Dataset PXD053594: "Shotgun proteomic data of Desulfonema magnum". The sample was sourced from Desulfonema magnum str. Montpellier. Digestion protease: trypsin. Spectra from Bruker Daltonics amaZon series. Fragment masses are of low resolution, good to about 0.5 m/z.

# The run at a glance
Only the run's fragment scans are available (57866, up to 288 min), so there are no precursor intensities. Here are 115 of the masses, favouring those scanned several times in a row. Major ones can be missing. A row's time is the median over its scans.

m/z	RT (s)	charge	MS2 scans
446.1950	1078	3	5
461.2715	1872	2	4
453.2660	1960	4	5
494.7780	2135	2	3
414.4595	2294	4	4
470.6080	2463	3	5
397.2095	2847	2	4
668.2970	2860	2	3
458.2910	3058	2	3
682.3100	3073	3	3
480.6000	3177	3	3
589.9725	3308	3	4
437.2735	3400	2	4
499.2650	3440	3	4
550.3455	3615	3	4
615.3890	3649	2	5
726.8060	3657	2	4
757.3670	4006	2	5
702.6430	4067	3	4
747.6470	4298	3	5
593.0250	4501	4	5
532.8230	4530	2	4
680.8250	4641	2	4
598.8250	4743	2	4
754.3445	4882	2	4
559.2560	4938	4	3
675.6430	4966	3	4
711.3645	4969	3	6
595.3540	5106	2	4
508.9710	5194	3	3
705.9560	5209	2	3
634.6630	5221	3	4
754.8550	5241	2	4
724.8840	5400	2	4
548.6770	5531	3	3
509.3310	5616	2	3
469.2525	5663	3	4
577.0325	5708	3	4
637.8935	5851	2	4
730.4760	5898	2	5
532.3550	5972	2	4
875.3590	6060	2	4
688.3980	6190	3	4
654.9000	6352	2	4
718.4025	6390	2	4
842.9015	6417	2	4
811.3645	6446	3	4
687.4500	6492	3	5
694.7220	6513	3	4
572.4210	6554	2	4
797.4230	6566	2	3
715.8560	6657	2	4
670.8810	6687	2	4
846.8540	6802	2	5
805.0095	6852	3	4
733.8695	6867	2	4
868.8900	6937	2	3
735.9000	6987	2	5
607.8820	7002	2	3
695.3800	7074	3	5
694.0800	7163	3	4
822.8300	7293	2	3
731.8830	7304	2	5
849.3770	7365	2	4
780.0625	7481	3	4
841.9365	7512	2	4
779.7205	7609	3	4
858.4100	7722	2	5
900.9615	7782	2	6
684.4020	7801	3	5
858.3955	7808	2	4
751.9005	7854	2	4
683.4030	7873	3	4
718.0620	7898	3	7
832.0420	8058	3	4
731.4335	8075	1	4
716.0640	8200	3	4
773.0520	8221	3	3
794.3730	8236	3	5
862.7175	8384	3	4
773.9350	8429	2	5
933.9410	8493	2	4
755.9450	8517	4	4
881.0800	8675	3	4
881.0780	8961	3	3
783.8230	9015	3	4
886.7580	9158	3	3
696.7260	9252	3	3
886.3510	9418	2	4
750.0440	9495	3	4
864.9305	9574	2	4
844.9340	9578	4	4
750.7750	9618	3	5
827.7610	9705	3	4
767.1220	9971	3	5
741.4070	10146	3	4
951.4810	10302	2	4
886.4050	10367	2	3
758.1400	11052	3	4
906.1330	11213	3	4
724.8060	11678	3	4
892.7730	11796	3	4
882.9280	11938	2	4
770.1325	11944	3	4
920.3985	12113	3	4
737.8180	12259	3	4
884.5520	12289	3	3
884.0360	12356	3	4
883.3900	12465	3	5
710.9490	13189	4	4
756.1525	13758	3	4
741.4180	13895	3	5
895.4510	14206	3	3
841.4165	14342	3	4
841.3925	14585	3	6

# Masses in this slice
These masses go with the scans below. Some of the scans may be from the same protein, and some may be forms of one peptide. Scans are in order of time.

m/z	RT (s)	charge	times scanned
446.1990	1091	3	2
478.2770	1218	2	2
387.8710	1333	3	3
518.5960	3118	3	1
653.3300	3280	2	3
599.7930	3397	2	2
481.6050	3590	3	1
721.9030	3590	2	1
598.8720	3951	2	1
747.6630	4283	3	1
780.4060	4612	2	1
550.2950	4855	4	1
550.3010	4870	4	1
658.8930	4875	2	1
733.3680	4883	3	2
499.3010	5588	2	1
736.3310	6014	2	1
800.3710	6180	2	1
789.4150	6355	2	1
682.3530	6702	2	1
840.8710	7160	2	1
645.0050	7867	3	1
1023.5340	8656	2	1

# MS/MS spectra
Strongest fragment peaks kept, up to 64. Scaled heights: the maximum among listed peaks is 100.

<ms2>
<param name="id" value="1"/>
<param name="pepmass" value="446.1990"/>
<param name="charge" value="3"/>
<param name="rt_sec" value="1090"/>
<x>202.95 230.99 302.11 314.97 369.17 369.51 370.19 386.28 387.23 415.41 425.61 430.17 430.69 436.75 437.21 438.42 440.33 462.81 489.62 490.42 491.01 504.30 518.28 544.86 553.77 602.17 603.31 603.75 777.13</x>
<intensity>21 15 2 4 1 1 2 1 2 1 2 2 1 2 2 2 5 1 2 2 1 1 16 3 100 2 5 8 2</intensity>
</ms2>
Interpretation: MVAGGAAAHSDHGR (0.90)
Source protein: Carbon monoxide dehydrogenase (cdhA1, A0A975BHE3)
Peaks accounted for: {"202.95": "a2", "230.99": "b2", "302.11": "b3", "440.33": "precursor-H2O(3+)", "489.62": "y10(2+)", "518.28": "y11(2+)", "553.77": "y12(2+)", "603.75": "y13(2+)"}

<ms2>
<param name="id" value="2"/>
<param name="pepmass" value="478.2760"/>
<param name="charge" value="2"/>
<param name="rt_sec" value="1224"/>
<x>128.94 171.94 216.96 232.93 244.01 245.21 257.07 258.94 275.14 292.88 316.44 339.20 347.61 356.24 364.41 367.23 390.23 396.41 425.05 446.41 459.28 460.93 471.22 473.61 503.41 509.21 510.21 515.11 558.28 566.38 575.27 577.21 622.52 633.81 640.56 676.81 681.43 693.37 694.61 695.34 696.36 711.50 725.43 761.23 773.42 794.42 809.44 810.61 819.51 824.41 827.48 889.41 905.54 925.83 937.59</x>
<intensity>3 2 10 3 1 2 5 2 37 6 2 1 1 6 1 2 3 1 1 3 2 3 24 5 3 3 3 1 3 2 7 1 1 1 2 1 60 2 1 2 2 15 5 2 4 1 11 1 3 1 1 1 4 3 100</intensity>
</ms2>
Interpretation: MIAHIDKK (0.99)
Source protein: Carbon monoxide dehydrogenase (cdhA1, A0A975BHE3)
Peaks accounted for: {"275.14": "y2", "356.24": "y6(2+)", "390.23": "y3", "503.41": "y4", "566.38": "b5", "640.56": "y5", "681.43": "b6", "711.50": "y6", "809.44": "b7", "810.61": "b7 13C"}

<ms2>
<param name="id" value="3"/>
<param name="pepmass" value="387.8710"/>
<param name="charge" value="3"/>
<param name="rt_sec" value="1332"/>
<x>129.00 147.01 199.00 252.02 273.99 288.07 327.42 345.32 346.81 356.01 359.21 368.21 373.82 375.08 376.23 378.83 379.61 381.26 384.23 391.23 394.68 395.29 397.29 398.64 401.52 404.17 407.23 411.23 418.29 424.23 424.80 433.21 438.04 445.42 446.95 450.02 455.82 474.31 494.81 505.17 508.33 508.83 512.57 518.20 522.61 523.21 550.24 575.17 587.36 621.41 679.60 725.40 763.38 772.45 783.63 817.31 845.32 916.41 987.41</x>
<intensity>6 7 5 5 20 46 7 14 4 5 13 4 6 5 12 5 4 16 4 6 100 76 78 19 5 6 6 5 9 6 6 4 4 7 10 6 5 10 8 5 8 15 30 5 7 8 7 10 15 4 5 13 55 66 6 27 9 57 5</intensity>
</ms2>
Interpretation: HNEGHIEVVK (0.99)
Source protein: Carbon monoxide dehydrogenase (cdhA1, A0A975BHE3)
Peaks accounted for: {"147.01": "y1", "252.02": "b2", "288.07": "b5(2+)", "345.32": "y3", "381.26": "b3", "391.23": "y7(2+)", "438.04": "b4", "446.95": "y8-H2O(2+)", "455.82": "y8(2+)", "474.31": "y4", "508.33": "b9(2+)", "512.57": "y9(2+)", "575.17": "b5", "587.36": "y5", "817.31": "b7", "916.41": "b8"}

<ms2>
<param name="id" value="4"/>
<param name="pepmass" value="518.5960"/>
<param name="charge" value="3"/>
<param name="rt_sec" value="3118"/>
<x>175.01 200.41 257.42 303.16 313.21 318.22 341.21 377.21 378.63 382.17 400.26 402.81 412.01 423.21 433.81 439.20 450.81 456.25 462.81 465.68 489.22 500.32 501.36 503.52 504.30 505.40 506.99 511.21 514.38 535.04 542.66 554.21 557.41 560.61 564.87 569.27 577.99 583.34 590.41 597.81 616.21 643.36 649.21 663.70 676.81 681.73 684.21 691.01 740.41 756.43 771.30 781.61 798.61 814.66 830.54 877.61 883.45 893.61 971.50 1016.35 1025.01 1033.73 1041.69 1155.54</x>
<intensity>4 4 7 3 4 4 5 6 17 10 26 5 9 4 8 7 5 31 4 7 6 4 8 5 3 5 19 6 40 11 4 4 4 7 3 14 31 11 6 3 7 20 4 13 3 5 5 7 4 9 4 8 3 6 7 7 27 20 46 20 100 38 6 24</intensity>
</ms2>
Interpretation: FQHGISQLENPQR (0.99)
Source protein: Large ribosomal subunit protein uL29 (rpmC, A0A975GL41)
Peaks accounted for: {"303.16": "y2", "378.63": "y6(2+)", "382.17": "y3-H2O", "400.26": "y3", "433.81": "y7-H2O(2+)", "456.25": "b8(2+)", "514.38": "y4", "569.27": "b10-NH3(2+) or b10-H2O(2+)", "577.99": "b10(2+)", "583.34": "b5", "643.36": "y5", "756.43": "y6", "971.50": "y8"}

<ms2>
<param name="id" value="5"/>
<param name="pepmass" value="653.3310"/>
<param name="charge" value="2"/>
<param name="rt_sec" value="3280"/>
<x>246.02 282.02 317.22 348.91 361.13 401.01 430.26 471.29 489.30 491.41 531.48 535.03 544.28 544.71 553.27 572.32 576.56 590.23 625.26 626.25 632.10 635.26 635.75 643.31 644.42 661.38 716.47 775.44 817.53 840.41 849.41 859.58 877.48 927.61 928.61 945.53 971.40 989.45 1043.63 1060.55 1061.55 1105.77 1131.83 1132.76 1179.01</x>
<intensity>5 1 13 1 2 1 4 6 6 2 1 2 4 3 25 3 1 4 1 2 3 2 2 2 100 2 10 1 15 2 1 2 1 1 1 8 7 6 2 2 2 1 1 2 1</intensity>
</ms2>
Interpretation: SLC(cam)GATANTIAAR (0.99)
Source protein: Carbon monoxide dehydrogenase (cdhA1, A0A975BHE3)
Peaks accounted for: {"317.22": "y3", "361.13": "b3", "430.26": "y4", "471.29": "b5-H2O", "489.30": "b5", "544.28": "y11-H2O(2+)", "553.27": "y11(2+)", "572.32": "b6-H2O", "590.23": "b6", "644.42": "precursor-H2O(2+)", "716.47": "y7", "817.53": "y8", "945.53": "y10", "971.40": "b10-H2O", "989.45": "b10", "1060.55": "b11"}

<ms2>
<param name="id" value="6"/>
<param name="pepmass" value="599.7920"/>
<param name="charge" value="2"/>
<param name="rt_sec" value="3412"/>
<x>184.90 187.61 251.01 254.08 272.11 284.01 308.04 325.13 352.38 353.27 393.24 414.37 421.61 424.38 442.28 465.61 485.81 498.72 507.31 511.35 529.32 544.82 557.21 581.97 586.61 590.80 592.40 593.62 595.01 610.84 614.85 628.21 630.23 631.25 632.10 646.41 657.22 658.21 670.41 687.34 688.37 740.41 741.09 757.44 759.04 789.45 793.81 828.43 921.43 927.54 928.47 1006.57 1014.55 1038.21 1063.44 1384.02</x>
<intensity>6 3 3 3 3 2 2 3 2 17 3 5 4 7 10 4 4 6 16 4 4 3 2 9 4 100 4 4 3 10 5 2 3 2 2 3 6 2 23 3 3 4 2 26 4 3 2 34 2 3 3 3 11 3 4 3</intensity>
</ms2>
Interpretation: IASVASYNSMR (0.99)
Source protein: Amino acid-binding ACT domain protein (dnm_036570, A0A975BMB4)
Peaks accounted for: {"272.11": "b3", "353.27": "b4-H2O", "393.24": "y3", "414.37": "a5", "424.38": "b5-H2O", "442.28": "b5", "507.31": "y4", "511.35": "b6-H2O", "529.32": "b6", "590.80": "precursor-H2O(2+)", "670.41": "y5", "740.41": "y6-NH3", "757.44": "y6", "789.45": "b8-NH3", "828.43": "y7", "927.54": "y8", "1006.57": "b10-H2O", "1014.55": "y9"}

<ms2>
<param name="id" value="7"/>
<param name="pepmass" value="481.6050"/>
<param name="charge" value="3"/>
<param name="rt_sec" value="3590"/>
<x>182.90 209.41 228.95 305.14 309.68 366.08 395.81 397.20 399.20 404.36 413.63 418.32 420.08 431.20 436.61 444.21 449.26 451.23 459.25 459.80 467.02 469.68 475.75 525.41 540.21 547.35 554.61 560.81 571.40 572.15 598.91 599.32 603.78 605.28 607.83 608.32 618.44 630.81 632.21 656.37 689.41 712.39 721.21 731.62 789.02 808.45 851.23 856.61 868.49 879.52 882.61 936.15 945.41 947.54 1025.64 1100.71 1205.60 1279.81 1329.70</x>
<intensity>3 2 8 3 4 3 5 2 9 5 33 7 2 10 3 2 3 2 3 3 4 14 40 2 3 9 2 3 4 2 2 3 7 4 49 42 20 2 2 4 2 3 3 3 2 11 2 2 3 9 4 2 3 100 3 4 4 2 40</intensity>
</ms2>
Interpretation: LDNKPGSLAEIASK (0.99)
Source protein: Amino acid-binding ACT domain protein (dnm_036570, A0A975BMB4)
Peaks accounted for: {"305.14": "y3", "309.68": "y6(2+)", "413.63": "b8(2+)", "418.32": "y4", "475.75": "precursor-H2O(3+)", "547.35": "y5", "598.91": "y12-H2O(2+)", "605.28": "b12(2+)", "607.83": "y12(2+)", "618.44": "y6", "712.39": "b7", "731.62": "y7", "808.45": "b8-NH3", "879.52": "b9-NH3", "1025.64": "b10", "1100.71": "y11", "1329.70": "y13"}

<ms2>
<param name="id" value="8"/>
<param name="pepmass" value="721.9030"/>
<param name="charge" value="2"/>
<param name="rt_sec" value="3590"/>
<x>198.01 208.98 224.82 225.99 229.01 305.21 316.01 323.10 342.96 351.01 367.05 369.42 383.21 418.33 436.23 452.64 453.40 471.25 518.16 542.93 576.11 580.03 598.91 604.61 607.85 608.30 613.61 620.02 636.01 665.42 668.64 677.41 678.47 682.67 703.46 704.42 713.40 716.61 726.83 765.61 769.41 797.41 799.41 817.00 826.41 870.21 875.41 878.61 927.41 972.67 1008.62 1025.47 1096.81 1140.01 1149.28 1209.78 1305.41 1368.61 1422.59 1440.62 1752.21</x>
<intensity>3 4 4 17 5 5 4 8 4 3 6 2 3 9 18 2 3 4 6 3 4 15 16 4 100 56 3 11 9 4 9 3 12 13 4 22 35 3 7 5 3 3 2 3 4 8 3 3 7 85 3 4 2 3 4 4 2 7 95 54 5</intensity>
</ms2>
Same neutral mass as scan 7, in a different charge state and at about the same time. The peaks in common include that scan's b10, y3, y4 and y12(2+).
Interpretation: LDNKPGSLAEIASK (0.99)
Source protein: Amino acid-binding ACT domain protein (dnm_036570, A0A975BMB4)
Peaks accounted for: {"229.01": "b2", "305.21": "y3", "418.33": "y4", "453.40": "b4-H2O", "471.25": "b4", "598.91": "y12-H2O(2+)", "607.85": "y12(2+)", "665.42": "y13(2+)", "797.41": "a8", "875.41": "y9", "878.61": "b9-H2O", "972.67": "y10", "1008.62": "b10-NH3", "1025.47": "b10", "1209.78": "b12"}

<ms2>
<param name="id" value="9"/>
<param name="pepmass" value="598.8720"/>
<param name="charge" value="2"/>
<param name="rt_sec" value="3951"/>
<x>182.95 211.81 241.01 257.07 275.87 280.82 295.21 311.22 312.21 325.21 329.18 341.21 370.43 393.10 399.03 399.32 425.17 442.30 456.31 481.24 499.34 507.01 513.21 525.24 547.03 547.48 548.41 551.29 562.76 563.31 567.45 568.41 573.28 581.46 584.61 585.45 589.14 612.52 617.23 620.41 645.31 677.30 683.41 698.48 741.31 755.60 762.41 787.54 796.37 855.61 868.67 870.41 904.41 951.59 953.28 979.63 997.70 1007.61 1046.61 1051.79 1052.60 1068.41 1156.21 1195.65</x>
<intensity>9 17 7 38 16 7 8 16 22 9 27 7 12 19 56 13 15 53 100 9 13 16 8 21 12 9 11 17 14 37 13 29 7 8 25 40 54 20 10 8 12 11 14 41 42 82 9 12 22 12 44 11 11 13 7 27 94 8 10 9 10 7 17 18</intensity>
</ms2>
Interpretation: AKELGLEPIVK (0.99)
Source protein: Acetyl-CoA acetyltransferase (dnm_072130, A0A975BT60)
Peaks accounted for: {"311.22": "b3-H2O", "312.21": "b3-NH3", "329.18": "b3", "425.17": "b4-NH3", "442.30": "b4", "456.31": "y4", "481.24": "b5-H2O", "499.34": "b5", "563.31": "y10(2+)", "567.45": "y5-H2O", "568.41": "y5-NH3", "585.45": "y5", "612.52": "b6", "698.48": "y6", "741.31": "b7", "755.60": "y7", "868.67": "y8", "951.59": "b9", "979.63": "y9-H2O", "997.70": "y9"}

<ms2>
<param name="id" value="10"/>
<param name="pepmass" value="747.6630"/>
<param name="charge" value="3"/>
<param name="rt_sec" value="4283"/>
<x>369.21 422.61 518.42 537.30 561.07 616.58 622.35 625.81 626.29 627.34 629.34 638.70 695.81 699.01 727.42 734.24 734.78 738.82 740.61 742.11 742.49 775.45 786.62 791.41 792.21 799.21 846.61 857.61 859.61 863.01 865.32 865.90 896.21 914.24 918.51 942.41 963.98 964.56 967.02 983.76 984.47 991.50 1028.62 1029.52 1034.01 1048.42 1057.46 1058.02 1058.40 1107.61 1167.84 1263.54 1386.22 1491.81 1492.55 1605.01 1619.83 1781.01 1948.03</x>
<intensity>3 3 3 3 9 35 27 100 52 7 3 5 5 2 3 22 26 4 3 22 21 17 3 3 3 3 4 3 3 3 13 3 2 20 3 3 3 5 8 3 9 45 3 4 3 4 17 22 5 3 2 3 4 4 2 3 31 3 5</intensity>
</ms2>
Interpretation: KGEVVFDTDERPMDTNMEK (0.99)
Source protein: Acetyl-CoA acetyltransferase (dnm_072130, A0A975BT60)
Peaks accounted for: {"561.07": "b10(2+)", "622.35": "y5", "625.81": "y10(2+)", "734.24": "y12(2+)", "742.11": "precursor-H2O(3+)", "775.45": "b7", "791.41": "y13(2+)", "859.61": "b8-NH3", "865.32": "y14(2+)", "914.24": "y15(2+)", "963.98": "y16(2+)", "983.76": "b17(2+)", "991.50": "b9", "1028.62": "y17(2+)", "1057.46": "y18(2+)", "1619.83": "b14"}

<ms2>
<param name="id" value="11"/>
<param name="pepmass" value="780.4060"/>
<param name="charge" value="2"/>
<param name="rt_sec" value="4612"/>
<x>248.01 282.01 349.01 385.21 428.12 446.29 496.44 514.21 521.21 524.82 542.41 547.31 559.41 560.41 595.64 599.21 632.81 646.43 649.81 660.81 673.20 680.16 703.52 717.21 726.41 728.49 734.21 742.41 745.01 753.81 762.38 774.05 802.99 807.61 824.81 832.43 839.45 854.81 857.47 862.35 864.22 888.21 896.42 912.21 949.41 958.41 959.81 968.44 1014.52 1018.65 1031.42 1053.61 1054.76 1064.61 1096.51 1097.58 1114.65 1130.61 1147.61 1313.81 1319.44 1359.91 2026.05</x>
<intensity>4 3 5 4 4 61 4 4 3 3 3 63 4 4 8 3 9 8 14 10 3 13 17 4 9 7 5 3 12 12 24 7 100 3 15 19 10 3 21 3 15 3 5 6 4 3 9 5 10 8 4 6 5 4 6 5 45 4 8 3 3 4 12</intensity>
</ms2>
Interpretation: TVLVEADEGVTPTTK (0.99)
Source protein: Acetyl-CoA acetyltransferase (dnm_074420, A0A975GRY0)
Peaks accounted for: {"385.21": "a4", "446.29": "y4", "542.41": "b5", "547.31": "y5", "646.43": "y6", "680.16": "y13(2+)", "703.52": "y7", "728.49": "b7", "832.43": "y8", "839.45": "b8-H2O", "857.47": "b8", "896.42": "b9-H2O", "1018.65": "y10", "1096.51": "b11-H2O", "1114.65": "b11", "1130.61": "y11-NH3", "1147.61": "y11"}

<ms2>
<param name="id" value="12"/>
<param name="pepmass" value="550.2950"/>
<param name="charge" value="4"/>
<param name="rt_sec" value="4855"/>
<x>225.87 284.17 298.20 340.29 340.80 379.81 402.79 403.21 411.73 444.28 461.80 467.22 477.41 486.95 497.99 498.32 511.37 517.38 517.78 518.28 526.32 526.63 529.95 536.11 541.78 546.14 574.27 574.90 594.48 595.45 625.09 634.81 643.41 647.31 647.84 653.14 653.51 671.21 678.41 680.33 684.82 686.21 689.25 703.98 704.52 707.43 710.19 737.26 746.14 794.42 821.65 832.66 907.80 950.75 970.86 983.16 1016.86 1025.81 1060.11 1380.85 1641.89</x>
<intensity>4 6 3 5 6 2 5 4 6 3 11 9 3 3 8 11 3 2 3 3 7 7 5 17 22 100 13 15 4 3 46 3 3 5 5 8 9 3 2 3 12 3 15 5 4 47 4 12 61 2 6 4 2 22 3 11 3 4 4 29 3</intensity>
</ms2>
Interpretation: AGLRPVLNETMEEGTPDKLK (0.99)
Source protein: Acetyl-CoA acetyltransferase (dnm_072130, A0A975BT60)
Peaks accounted for: {"379.81": "y7(2+)", "444.28": "y8(2+)", "477.41": "b5-H2O", "498.32": "y13(3+)", "517.38": "b10-H2O(2+)", "526.63": "b10(2+)", "546.14": "precursor-H2O(4+)", "574.27": "y10(2+)", "594.48": "b6", "625.09": "y11(2+)", "653.14": "y17(3+)", "680.33": "y12-H2O(2+)", "684.82": "b19(3+) or y18-H2O(3+)", "689.25": "y12(2+)", "707.43": "b7", "737.26": "y13-H2O(2+)", "746.14": "y13(2+)", "821.65": "b8", "950.75": "b9"}

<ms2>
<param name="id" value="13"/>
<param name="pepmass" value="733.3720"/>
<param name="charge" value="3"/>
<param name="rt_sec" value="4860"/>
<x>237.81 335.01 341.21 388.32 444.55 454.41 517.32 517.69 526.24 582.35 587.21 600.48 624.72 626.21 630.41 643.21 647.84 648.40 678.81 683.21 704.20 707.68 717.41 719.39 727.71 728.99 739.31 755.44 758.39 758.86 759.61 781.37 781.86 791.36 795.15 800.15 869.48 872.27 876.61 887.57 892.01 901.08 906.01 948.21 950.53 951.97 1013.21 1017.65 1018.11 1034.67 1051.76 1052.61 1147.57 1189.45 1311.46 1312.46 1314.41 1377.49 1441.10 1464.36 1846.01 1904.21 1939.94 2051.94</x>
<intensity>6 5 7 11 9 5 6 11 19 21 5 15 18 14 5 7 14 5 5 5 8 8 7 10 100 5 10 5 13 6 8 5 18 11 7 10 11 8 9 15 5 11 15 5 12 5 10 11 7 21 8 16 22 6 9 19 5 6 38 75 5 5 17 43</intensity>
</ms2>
The same neutral mass as scan 12, in a different charge state and at about the same time. Shared peaks include that scan's b7, b9, b10(2+), y8(2+) and y11(2+).
Interpretation: AGLRPVLNETMEEGTPDKLK (0.99)
Source protein: Acetyl-CoA acetyltransferase (dnm_072130, A0A975BT60)
Peaks accounted for: {"388.32": "y3", "444.55": "y8(2+)", "517.32": "b10-H2O(2+)", "526.24": "b10(2+)", "582.35": "y5-H2O", "600.48": "y5", "624.72": "y11(2+)", "707.68": "b7", "727.71": "precursor-H2O(3+)", "758.39": "y7", "791.36": "b15-NH3(2+) or b15-H2O(2+)", "800.15": "b15(2+)", "869.48": "y8-H2O", "887.57": "y8", "892.01": "y16-H2O(2+)", "901.08": "y16(2+)", "906.01": "b17(2+)", "950.53": "b9", "1017.65": "b19-H2O(2+)", "1034.67": "b10-NH3", "1051.76": "b10", "1147.57": "y10", "1311.46": "b12", "1377.49": "y12", "1939.94": "y17-NH3", "2051.94": "b19"}

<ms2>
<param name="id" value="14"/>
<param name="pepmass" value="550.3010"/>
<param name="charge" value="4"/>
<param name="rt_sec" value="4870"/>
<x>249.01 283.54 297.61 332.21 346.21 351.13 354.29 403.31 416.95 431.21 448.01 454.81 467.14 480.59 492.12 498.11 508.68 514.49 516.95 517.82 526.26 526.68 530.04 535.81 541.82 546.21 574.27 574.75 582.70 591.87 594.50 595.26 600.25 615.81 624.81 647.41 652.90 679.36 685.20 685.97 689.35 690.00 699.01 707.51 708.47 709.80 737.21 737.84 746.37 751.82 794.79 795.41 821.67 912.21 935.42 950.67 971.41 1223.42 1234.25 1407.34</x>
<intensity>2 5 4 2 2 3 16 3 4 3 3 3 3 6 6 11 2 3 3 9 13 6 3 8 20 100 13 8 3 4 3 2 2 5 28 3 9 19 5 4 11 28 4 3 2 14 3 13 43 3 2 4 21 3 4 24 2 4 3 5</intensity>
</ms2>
The same precursor as scan 12 and at about the same time. Recurring here: that scan's b7, b8, b9, b10(2+), y10(2+), y11(2+), y13(2+) and y13(3+).
Interpretation: AGLRPVLNETMEEGTPDKLK (0.99)
Source protein: Acetyl-CoA acetyltransferase (dnm_072130, A0A975BT60)
Peaks accounted for: {"354.29": "b7(2+)", "498.11": "y13(3+)", "526.26": "b10(2+)", "535.81": "y14(3+)", "546.21": "precursor-H2O(4+)", "574.27": "y10(2+)", "591.87": "b11(2+)", "594.50": "b6", "600.25": "y5", "624.81": "y11(2+)", "689.35": "y12(2+) or b7-H2O", "707.51": "b7", "709.80": "y19(3+)", "737.84": "y13-NH3(2+) or y13-H2O(2+)", "746.37": "y13(2+)", "821.67": "b8", "950.67": "b9"}

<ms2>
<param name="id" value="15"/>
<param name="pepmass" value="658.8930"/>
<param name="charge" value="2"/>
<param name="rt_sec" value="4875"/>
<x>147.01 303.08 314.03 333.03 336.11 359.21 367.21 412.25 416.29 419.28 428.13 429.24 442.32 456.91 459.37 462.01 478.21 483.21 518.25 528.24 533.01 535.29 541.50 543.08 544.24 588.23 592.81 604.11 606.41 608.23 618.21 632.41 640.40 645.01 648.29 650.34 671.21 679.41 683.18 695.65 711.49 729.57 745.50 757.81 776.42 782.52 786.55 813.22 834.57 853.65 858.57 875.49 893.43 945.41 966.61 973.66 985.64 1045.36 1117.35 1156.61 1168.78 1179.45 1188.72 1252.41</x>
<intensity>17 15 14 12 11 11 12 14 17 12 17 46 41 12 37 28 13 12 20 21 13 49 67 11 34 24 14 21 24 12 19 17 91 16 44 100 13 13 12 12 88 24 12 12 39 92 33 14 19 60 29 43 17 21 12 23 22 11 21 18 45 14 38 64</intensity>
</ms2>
Interpretation: KGFMAAAVVPAVR (0.99)
Source protein: Acetyl-CoA acetyltransferase (dnm_074420, A0A975GRY0)
Peaks accounted for: {"442.32": "y4", "518.25": "b5-NH3", "535.29": "b5", "541.50": "y5", "606.41": "b6", "640.40": "y6", "650.34": "precursor-H2O(2+)", "711.49": "y7", "776.42": "b8", "782.52": "y8", "853.65": "y9", "858.57": "b9-NH3", "875.49": "b9", "966.61": "y10-H2O", "1188.72": "y12"}

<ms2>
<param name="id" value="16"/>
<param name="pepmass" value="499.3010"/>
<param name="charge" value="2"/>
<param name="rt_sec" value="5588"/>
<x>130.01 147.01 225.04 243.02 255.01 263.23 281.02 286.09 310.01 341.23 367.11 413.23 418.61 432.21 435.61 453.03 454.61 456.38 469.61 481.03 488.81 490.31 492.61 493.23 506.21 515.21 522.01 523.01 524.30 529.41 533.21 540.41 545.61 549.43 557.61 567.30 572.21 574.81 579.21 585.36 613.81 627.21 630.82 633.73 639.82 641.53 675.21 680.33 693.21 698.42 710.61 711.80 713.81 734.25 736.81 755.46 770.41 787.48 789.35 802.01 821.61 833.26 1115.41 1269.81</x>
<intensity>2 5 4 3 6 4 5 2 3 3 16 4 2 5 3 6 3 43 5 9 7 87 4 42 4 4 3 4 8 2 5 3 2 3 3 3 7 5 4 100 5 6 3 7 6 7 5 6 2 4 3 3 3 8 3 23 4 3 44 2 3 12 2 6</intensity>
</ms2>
Relative to scan 9, this peptide measures about 199.14 Da lighter. The peaks in common include that scan's y4, y5, y6 and y7. Moved by the same mass: scan 9's b4 to 243.02 (b2 here), b6 to 413.23 (b4 here).
Interpretation: ELGLEPIVK (0.99)
Source protein: Acetyl-CoA acetyltransferase (dnm_072130, A0A975BT60)
Peaks accounted for: {"147.01": "y1", "225.04": "b2-H2O", "243.02": "b2", "413.23": "b4", "456.38": "y4", "490.31": "precursor-H2O(2+)", "524.30": "b5-H2O", "567.30": "y5-H2O", "585.36": "y5", "698.42": "y6", "734.25": "b7-H2O", "755.46": "y7", "833.26": "b8-H2O"}

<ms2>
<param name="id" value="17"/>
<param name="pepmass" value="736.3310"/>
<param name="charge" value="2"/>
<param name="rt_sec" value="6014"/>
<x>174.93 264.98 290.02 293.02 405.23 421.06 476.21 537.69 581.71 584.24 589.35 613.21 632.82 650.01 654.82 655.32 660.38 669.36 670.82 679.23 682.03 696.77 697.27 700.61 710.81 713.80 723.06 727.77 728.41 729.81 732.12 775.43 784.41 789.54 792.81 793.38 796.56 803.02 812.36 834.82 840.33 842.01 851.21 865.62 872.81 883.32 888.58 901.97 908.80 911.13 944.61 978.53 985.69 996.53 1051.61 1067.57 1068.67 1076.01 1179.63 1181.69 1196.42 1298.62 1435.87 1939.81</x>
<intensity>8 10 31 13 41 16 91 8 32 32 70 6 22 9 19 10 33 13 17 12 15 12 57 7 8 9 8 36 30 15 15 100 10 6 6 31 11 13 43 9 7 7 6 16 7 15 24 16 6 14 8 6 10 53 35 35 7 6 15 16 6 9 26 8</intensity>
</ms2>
Interpretation: YEQYLDALADDR (0.99)
Source protein: Acetyl-CoA acetyltransferase (dnm_074420, A0A975GRY0)
Peaks accounted for: {"290.02": "y2", "293.02": "b2", "405.23": "y3", "421.06": "b3", "476.21": "y4", "584.24": "b4", "589.35": "y5", "654.82": "y11(2+)", "660.38": "y6", "669.36": "a5", "679.23": "b5-H2O", "697.27": "b5", "727.77": "precursor-H2O(2+)", "775.43": "y7", "784.41": "a6", "812.36": "b6", "883.32": "b7", "888.58": "y8", "978.53": "b8-H2O", "996.53": "b8", "1051.61": "y9", "1067.57": "b9", "1068.67": "b9 13C", "1179.63": "y10"}

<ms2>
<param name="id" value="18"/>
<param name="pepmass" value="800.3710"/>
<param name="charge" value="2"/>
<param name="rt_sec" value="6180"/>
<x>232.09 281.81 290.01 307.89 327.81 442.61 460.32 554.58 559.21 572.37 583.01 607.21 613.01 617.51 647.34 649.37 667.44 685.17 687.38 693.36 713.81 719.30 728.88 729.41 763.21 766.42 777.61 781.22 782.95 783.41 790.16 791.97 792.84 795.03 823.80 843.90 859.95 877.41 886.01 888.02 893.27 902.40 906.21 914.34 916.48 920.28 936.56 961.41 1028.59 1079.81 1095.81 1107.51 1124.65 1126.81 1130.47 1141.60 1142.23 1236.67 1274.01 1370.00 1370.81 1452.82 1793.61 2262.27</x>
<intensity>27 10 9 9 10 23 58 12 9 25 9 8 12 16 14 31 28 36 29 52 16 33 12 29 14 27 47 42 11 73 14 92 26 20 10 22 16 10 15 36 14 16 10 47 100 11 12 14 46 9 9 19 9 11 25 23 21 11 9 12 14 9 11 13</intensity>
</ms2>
Interpretation: GSYYTLNDNIINGR (0.99)
Source protein: Carbon monoxide dehydrogenase (cdhA1, A0A975BHE3)
Peaks accounted for: {"232.09": "y2", "290.01": "b3-H2O", "572.37": "y5 or b5", "667.44": "b6-H2O", "685.17": "b6", "914.34": "b8", "1028.59": "y9", "1124.65": "b10-NH3", "1141.60": "b10", "1236.67": "b11-H2O"}

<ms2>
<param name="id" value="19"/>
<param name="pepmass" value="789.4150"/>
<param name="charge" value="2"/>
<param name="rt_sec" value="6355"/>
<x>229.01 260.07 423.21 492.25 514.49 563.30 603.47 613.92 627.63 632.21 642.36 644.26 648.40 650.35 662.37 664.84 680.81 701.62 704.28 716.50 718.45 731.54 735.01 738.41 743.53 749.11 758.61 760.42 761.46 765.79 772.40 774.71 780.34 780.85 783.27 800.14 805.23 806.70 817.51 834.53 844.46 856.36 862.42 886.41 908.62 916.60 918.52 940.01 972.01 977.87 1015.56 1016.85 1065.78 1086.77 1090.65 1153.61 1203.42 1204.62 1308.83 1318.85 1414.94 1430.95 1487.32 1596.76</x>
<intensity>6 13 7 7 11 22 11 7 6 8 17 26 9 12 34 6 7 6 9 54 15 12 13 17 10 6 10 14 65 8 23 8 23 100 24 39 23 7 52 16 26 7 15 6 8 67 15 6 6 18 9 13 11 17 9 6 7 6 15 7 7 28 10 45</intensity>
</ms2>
Interpretation: FSGAEAVVTNINDIK (0.99)
Source protein: Flavodoxin domain-containing protein (dnm_085590, A0A975BVG1)
Peaks accounted for: {"492.25": "b5", "563.30": "b6", "644.26": "y12(2+) or b7-H2O", "662.37": "b7", "716.50": "y6", "743.53": "b8-H2O", "761.46": "b8", "780.85": "precursor-H2O(2+)", "817.51": "y7", "834.53": "a9", "844.46": "b9-H2O", "862.42": "b9", "916.60": "y8", "1015.56": "y9", "1086.77": "y10", "1318.85": "b13", "1430.95": "y14"}

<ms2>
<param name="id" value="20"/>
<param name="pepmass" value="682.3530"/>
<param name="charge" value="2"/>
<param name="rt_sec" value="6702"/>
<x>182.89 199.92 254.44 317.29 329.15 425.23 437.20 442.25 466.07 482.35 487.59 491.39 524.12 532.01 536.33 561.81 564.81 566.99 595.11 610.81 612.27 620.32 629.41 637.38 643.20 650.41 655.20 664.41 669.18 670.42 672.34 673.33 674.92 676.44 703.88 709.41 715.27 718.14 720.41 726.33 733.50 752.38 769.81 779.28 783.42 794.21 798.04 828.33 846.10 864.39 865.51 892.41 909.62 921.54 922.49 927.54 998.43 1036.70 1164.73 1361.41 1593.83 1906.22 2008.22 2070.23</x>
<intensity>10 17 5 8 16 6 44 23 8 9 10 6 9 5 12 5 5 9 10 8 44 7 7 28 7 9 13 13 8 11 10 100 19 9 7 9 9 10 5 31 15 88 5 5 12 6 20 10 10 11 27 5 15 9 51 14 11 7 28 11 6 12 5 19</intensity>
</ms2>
Interpretation: AQELGIDTVFDR (0.99)
Source protein: Carbon monoxide dehydrogenase (cdhA1, A0A975BHE3)
Peaks accounted for: {"329.15": "b3", "425.23": "b4-NH3", "437.20": "y3", "442.25": "b4", "482.35": "b5-NH3", "536.33": "y4", "612.27": "b6", "620.32": "y5-NH3", "637.38": "y5", "673.33": "precursor-H2O(2+)", "709.41": "b7-H2O", "752.38": "y6", "828.33": "b8", "865.51": "y7", "909.62": "b9-H2O", "922.49": "y8", "927.54": "b9", "1164.73": "y10"}

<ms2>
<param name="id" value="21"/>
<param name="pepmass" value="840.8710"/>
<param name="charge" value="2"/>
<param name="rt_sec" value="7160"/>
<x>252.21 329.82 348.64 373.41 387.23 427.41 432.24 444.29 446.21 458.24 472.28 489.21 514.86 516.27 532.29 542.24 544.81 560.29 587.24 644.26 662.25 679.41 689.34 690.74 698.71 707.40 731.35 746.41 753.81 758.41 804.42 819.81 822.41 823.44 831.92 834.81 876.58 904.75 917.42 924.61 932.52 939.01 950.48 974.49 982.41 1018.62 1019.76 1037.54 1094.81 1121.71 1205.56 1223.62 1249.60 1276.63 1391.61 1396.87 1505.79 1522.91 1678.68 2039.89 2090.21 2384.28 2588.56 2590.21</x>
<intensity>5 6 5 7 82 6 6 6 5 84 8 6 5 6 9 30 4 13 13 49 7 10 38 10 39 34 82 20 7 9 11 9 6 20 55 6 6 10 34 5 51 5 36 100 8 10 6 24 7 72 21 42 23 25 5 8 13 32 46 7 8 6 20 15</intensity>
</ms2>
Interpretation: VGGAFGAFGWSGEAPDR (0.99)
Source protein: Flavodoxin domain-containing protein (dnm_085590, A0A975BVG1)
Peaks accounted for: {"387.23": "y3", "432.24": "b5", "458.24": "y4", "472.28": "b6-NH3", "489.21": "b6", "532.29": "a7", "542.24": "b7-H2O", "560.29": "b7", "587.24": "y5", "644.26": "y6", "679.41": "a8", "689.34": "b8-H2O", "698.71": "y13(2+)", "707.40": "b8", "731.35": "y7", "746.41": "b9-H2O", "831.92": "precursor-H2O(2+)", "917.42": "y8", "932.52": "b10-H2O", "950.48": "b10", "974.49": "y9", "1037.54": "b11", "1121.71": "y10", "1205.56": "b13-H2O", "1223.62": "b13", "1249.60": "y12", "1276.63": "b14-H2O", "1391.61": "b15"}

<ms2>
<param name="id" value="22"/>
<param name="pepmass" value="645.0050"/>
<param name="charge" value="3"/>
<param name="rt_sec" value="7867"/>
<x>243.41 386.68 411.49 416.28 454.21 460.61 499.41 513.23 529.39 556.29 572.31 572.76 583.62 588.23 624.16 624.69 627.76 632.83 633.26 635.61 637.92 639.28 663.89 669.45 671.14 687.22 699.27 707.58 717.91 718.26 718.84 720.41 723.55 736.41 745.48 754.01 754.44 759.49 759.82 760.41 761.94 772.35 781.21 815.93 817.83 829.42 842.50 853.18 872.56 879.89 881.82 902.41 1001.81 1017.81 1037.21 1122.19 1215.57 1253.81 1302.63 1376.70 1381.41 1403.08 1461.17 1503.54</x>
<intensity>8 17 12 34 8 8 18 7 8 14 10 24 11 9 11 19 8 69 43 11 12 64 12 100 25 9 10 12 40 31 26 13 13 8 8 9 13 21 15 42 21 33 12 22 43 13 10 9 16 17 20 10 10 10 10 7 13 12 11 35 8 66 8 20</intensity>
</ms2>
Interpretation: GIQLSGIC(cam)C(cam)TANEILQR (0.99)
Source protein: Carbon monoxide dehydrogenase (cdhA1, A0A975BHE3)
Peaks accounted for: {"386.68": "y6(2+)", "416.28": "y3", "499.41": "b5", "529.39": "y4", "556.29": "b6", "572.31": "b11-H2O(2+)", "632.83": "y10(2+)", "639.28": "precursor-H2O(3+)", "669.45": "b7", "717.91": "y12(2+)", "754.44": "y6-H2O", "759.49": "b14(2+)", "772.35": "y6", "815.93": "b15(2+)", "817.83": "y14(2+)", "829.42": "b8", "879.89": "b16(2+)", "881.82": "y15(2+)"}

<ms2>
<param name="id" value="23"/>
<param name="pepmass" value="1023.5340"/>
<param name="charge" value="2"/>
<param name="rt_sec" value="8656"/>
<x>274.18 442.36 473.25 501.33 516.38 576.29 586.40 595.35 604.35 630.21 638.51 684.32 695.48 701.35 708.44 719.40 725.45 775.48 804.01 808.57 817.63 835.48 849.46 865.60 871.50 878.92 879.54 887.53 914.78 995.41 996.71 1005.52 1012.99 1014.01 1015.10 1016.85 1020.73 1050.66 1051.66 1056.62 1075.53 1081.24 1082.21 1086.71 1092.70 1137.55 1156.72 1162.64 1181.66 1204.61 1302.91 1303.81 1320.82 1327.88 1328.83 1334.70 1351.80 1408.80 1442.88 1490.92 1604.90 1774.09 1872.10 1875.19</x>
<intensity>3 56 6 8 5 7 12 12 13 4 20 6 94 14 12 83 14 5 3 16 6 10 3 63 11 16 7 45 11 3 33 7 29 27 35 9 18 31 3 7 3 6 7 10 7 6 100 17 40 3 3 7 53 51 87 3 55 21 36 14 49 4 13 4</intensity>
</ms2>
Interpretation: AFASGGLDPAYMGLGPVPAVR (0.99)
Source protein: Acetyl-CoA acetyltransferase (dnm_072130, A0A975BT60)
Peaks accounted for: {"274.18": "y2", "442.36": "y4", "473.25": "b6-H2O", "576.29": "a7", "586.40": "b7-H2O", "604.35": "b7", "638.51": "y6", "695.48": "y7", "701.35": "b8-H2O", "719.40": "b8", "808.57": "y8", "835.48": "y17(2+)", "865.60": "y9", "878.92": "y18(2+)", "887.53": "b10", "914.78": "y19(2+)", "996.71": "y10", "1050.66": "b11", "1051.66": "b11 13C", "1181.66": "b12", "1327.88": "y13", "1334.70": "b14-NH3", "1351.80": "b14", "1408.80": "b15", "1442.88": "y14", "1604.90": "b17", "1872.10": "b20"}

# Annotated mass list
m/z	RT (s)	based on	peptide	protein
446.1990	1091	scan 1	MVAGGAAAHSDHGR	cdhA1
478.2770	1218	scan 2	MIAHIDKK	cdhA1
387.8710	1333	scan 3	HNEGHIEVVK	cdhA1
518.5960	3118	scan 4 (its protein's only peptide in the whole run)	FQHGISQLENPQR	rpmC (rests on one peptide)
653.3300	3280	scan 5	SLC(cam)GATANTIAAR	cdhA1
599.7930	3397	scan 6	IASVASYNSMR	Amino acid-binding ACT domain protein (A0A975BMB4)
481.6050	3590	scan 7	LDNKPGSLAEIASK	Amino acid-binding ACT domain protein (A0A975BMB4)
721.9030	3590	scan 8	LDNKPGSLAEIASK	Amino acid-binding ACT domain protein (A0A975BMB4)
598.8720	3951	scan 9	AKELGLEPIVK	Acetyl-CoA acetyltransferase (A0A975BT60)
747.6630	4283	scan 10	KGEVVFDTDERPMDTNMEK	Acetyl-CoA acetyltransferase (A0A975BT60)
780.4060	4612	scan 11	TVLVEADEGVTPTTK	Acetyl-CoA acetyltransferase (A0A975GRY0)
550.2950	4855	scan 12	AGLRPVLNETMEEGTPDKLK	Acetyl-CoA acetyltransferase (A0A975BT60)
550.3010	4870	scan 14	AGLRPVLNETMEEGTPDKLK	Acetyl-CoA acetyltransferase (A0A975BT60)
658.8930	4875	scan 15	KGFMAAAVVPAVR	Acetyl-CoA acetyltransferase (A0A975GRY0)
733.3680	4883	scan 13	AGLRPVLNETMEEGTPDKLK	Acetyl-CoA acetyltransferase (A0A975BT60)
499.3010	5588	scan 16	ELGLEPIVK	Acetyl-CoA acetyltransferase (A0A975BT60)
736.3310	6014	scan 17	YEQYLDALADDR	Acetyl-CoA acetyltransferase (A0A975GRY0)
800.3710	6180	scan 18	GSYYTLNDNIINGR	cdhA1
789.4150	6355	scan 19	FSGAEAVVTNINDIK	Flavodoxin domain-containing protein (A0A975BVG1)
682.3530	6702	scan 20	AQELGIDTVFDR	cdhA1
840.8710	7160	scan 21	VGGAFGAFGWSGEAPDR	Flavodoxin domain-containing protein (A0A975BVG1)
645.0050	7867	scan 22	GIQLSGIC(cam)C(cam)TANEILQR	cdhA1
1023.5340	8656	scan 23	AFASGGLDPAYMGLGPVPAVR	Acetyl-CoA acetyltransferase (A0A975BT60)

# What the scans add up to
- Scans 1, 2, 3, 5, 18, 20 and 22: 7 peptides of Carbon monoxide dehydrogenase (cdhA1, A0A975BHE3). These scans cover residues 34-45, 86-98, 103-116, 315-331, 451-464, 481-490 and 643-650 of its 675 residues.
- Scans 6, 7 and 8: 2 peptides of Amino acid-binding ACT domain protein (dnm_036570, A0A975BMB4). These scans cover residues 57-67 and 107-120 of its 160 residues.
- Scans 9, 10, 12, 13, 14, 16 and 23: 5 peptides of Acetyl-CoA acetyltransferase (dnm_072130, A0A975BT60). These scans cover residues 41-60, 246-264, 301-311 and 314-334 of its 428 residues.
- Scans 11, 15 and 17: 3 peptides of Acetyl-CoA acetyltransferase (dnm_074420, A0A975GRY0). These scans cover residues 184-195, 214-228 and 289-301 of its 396 residues.
- Scans 19 and 21: 2 peptides of Flavodoxin domain-containing protein (dnm_085590, A0A975BVG1). These scans cover residues 28-42 and 84-100 of its 145 residues.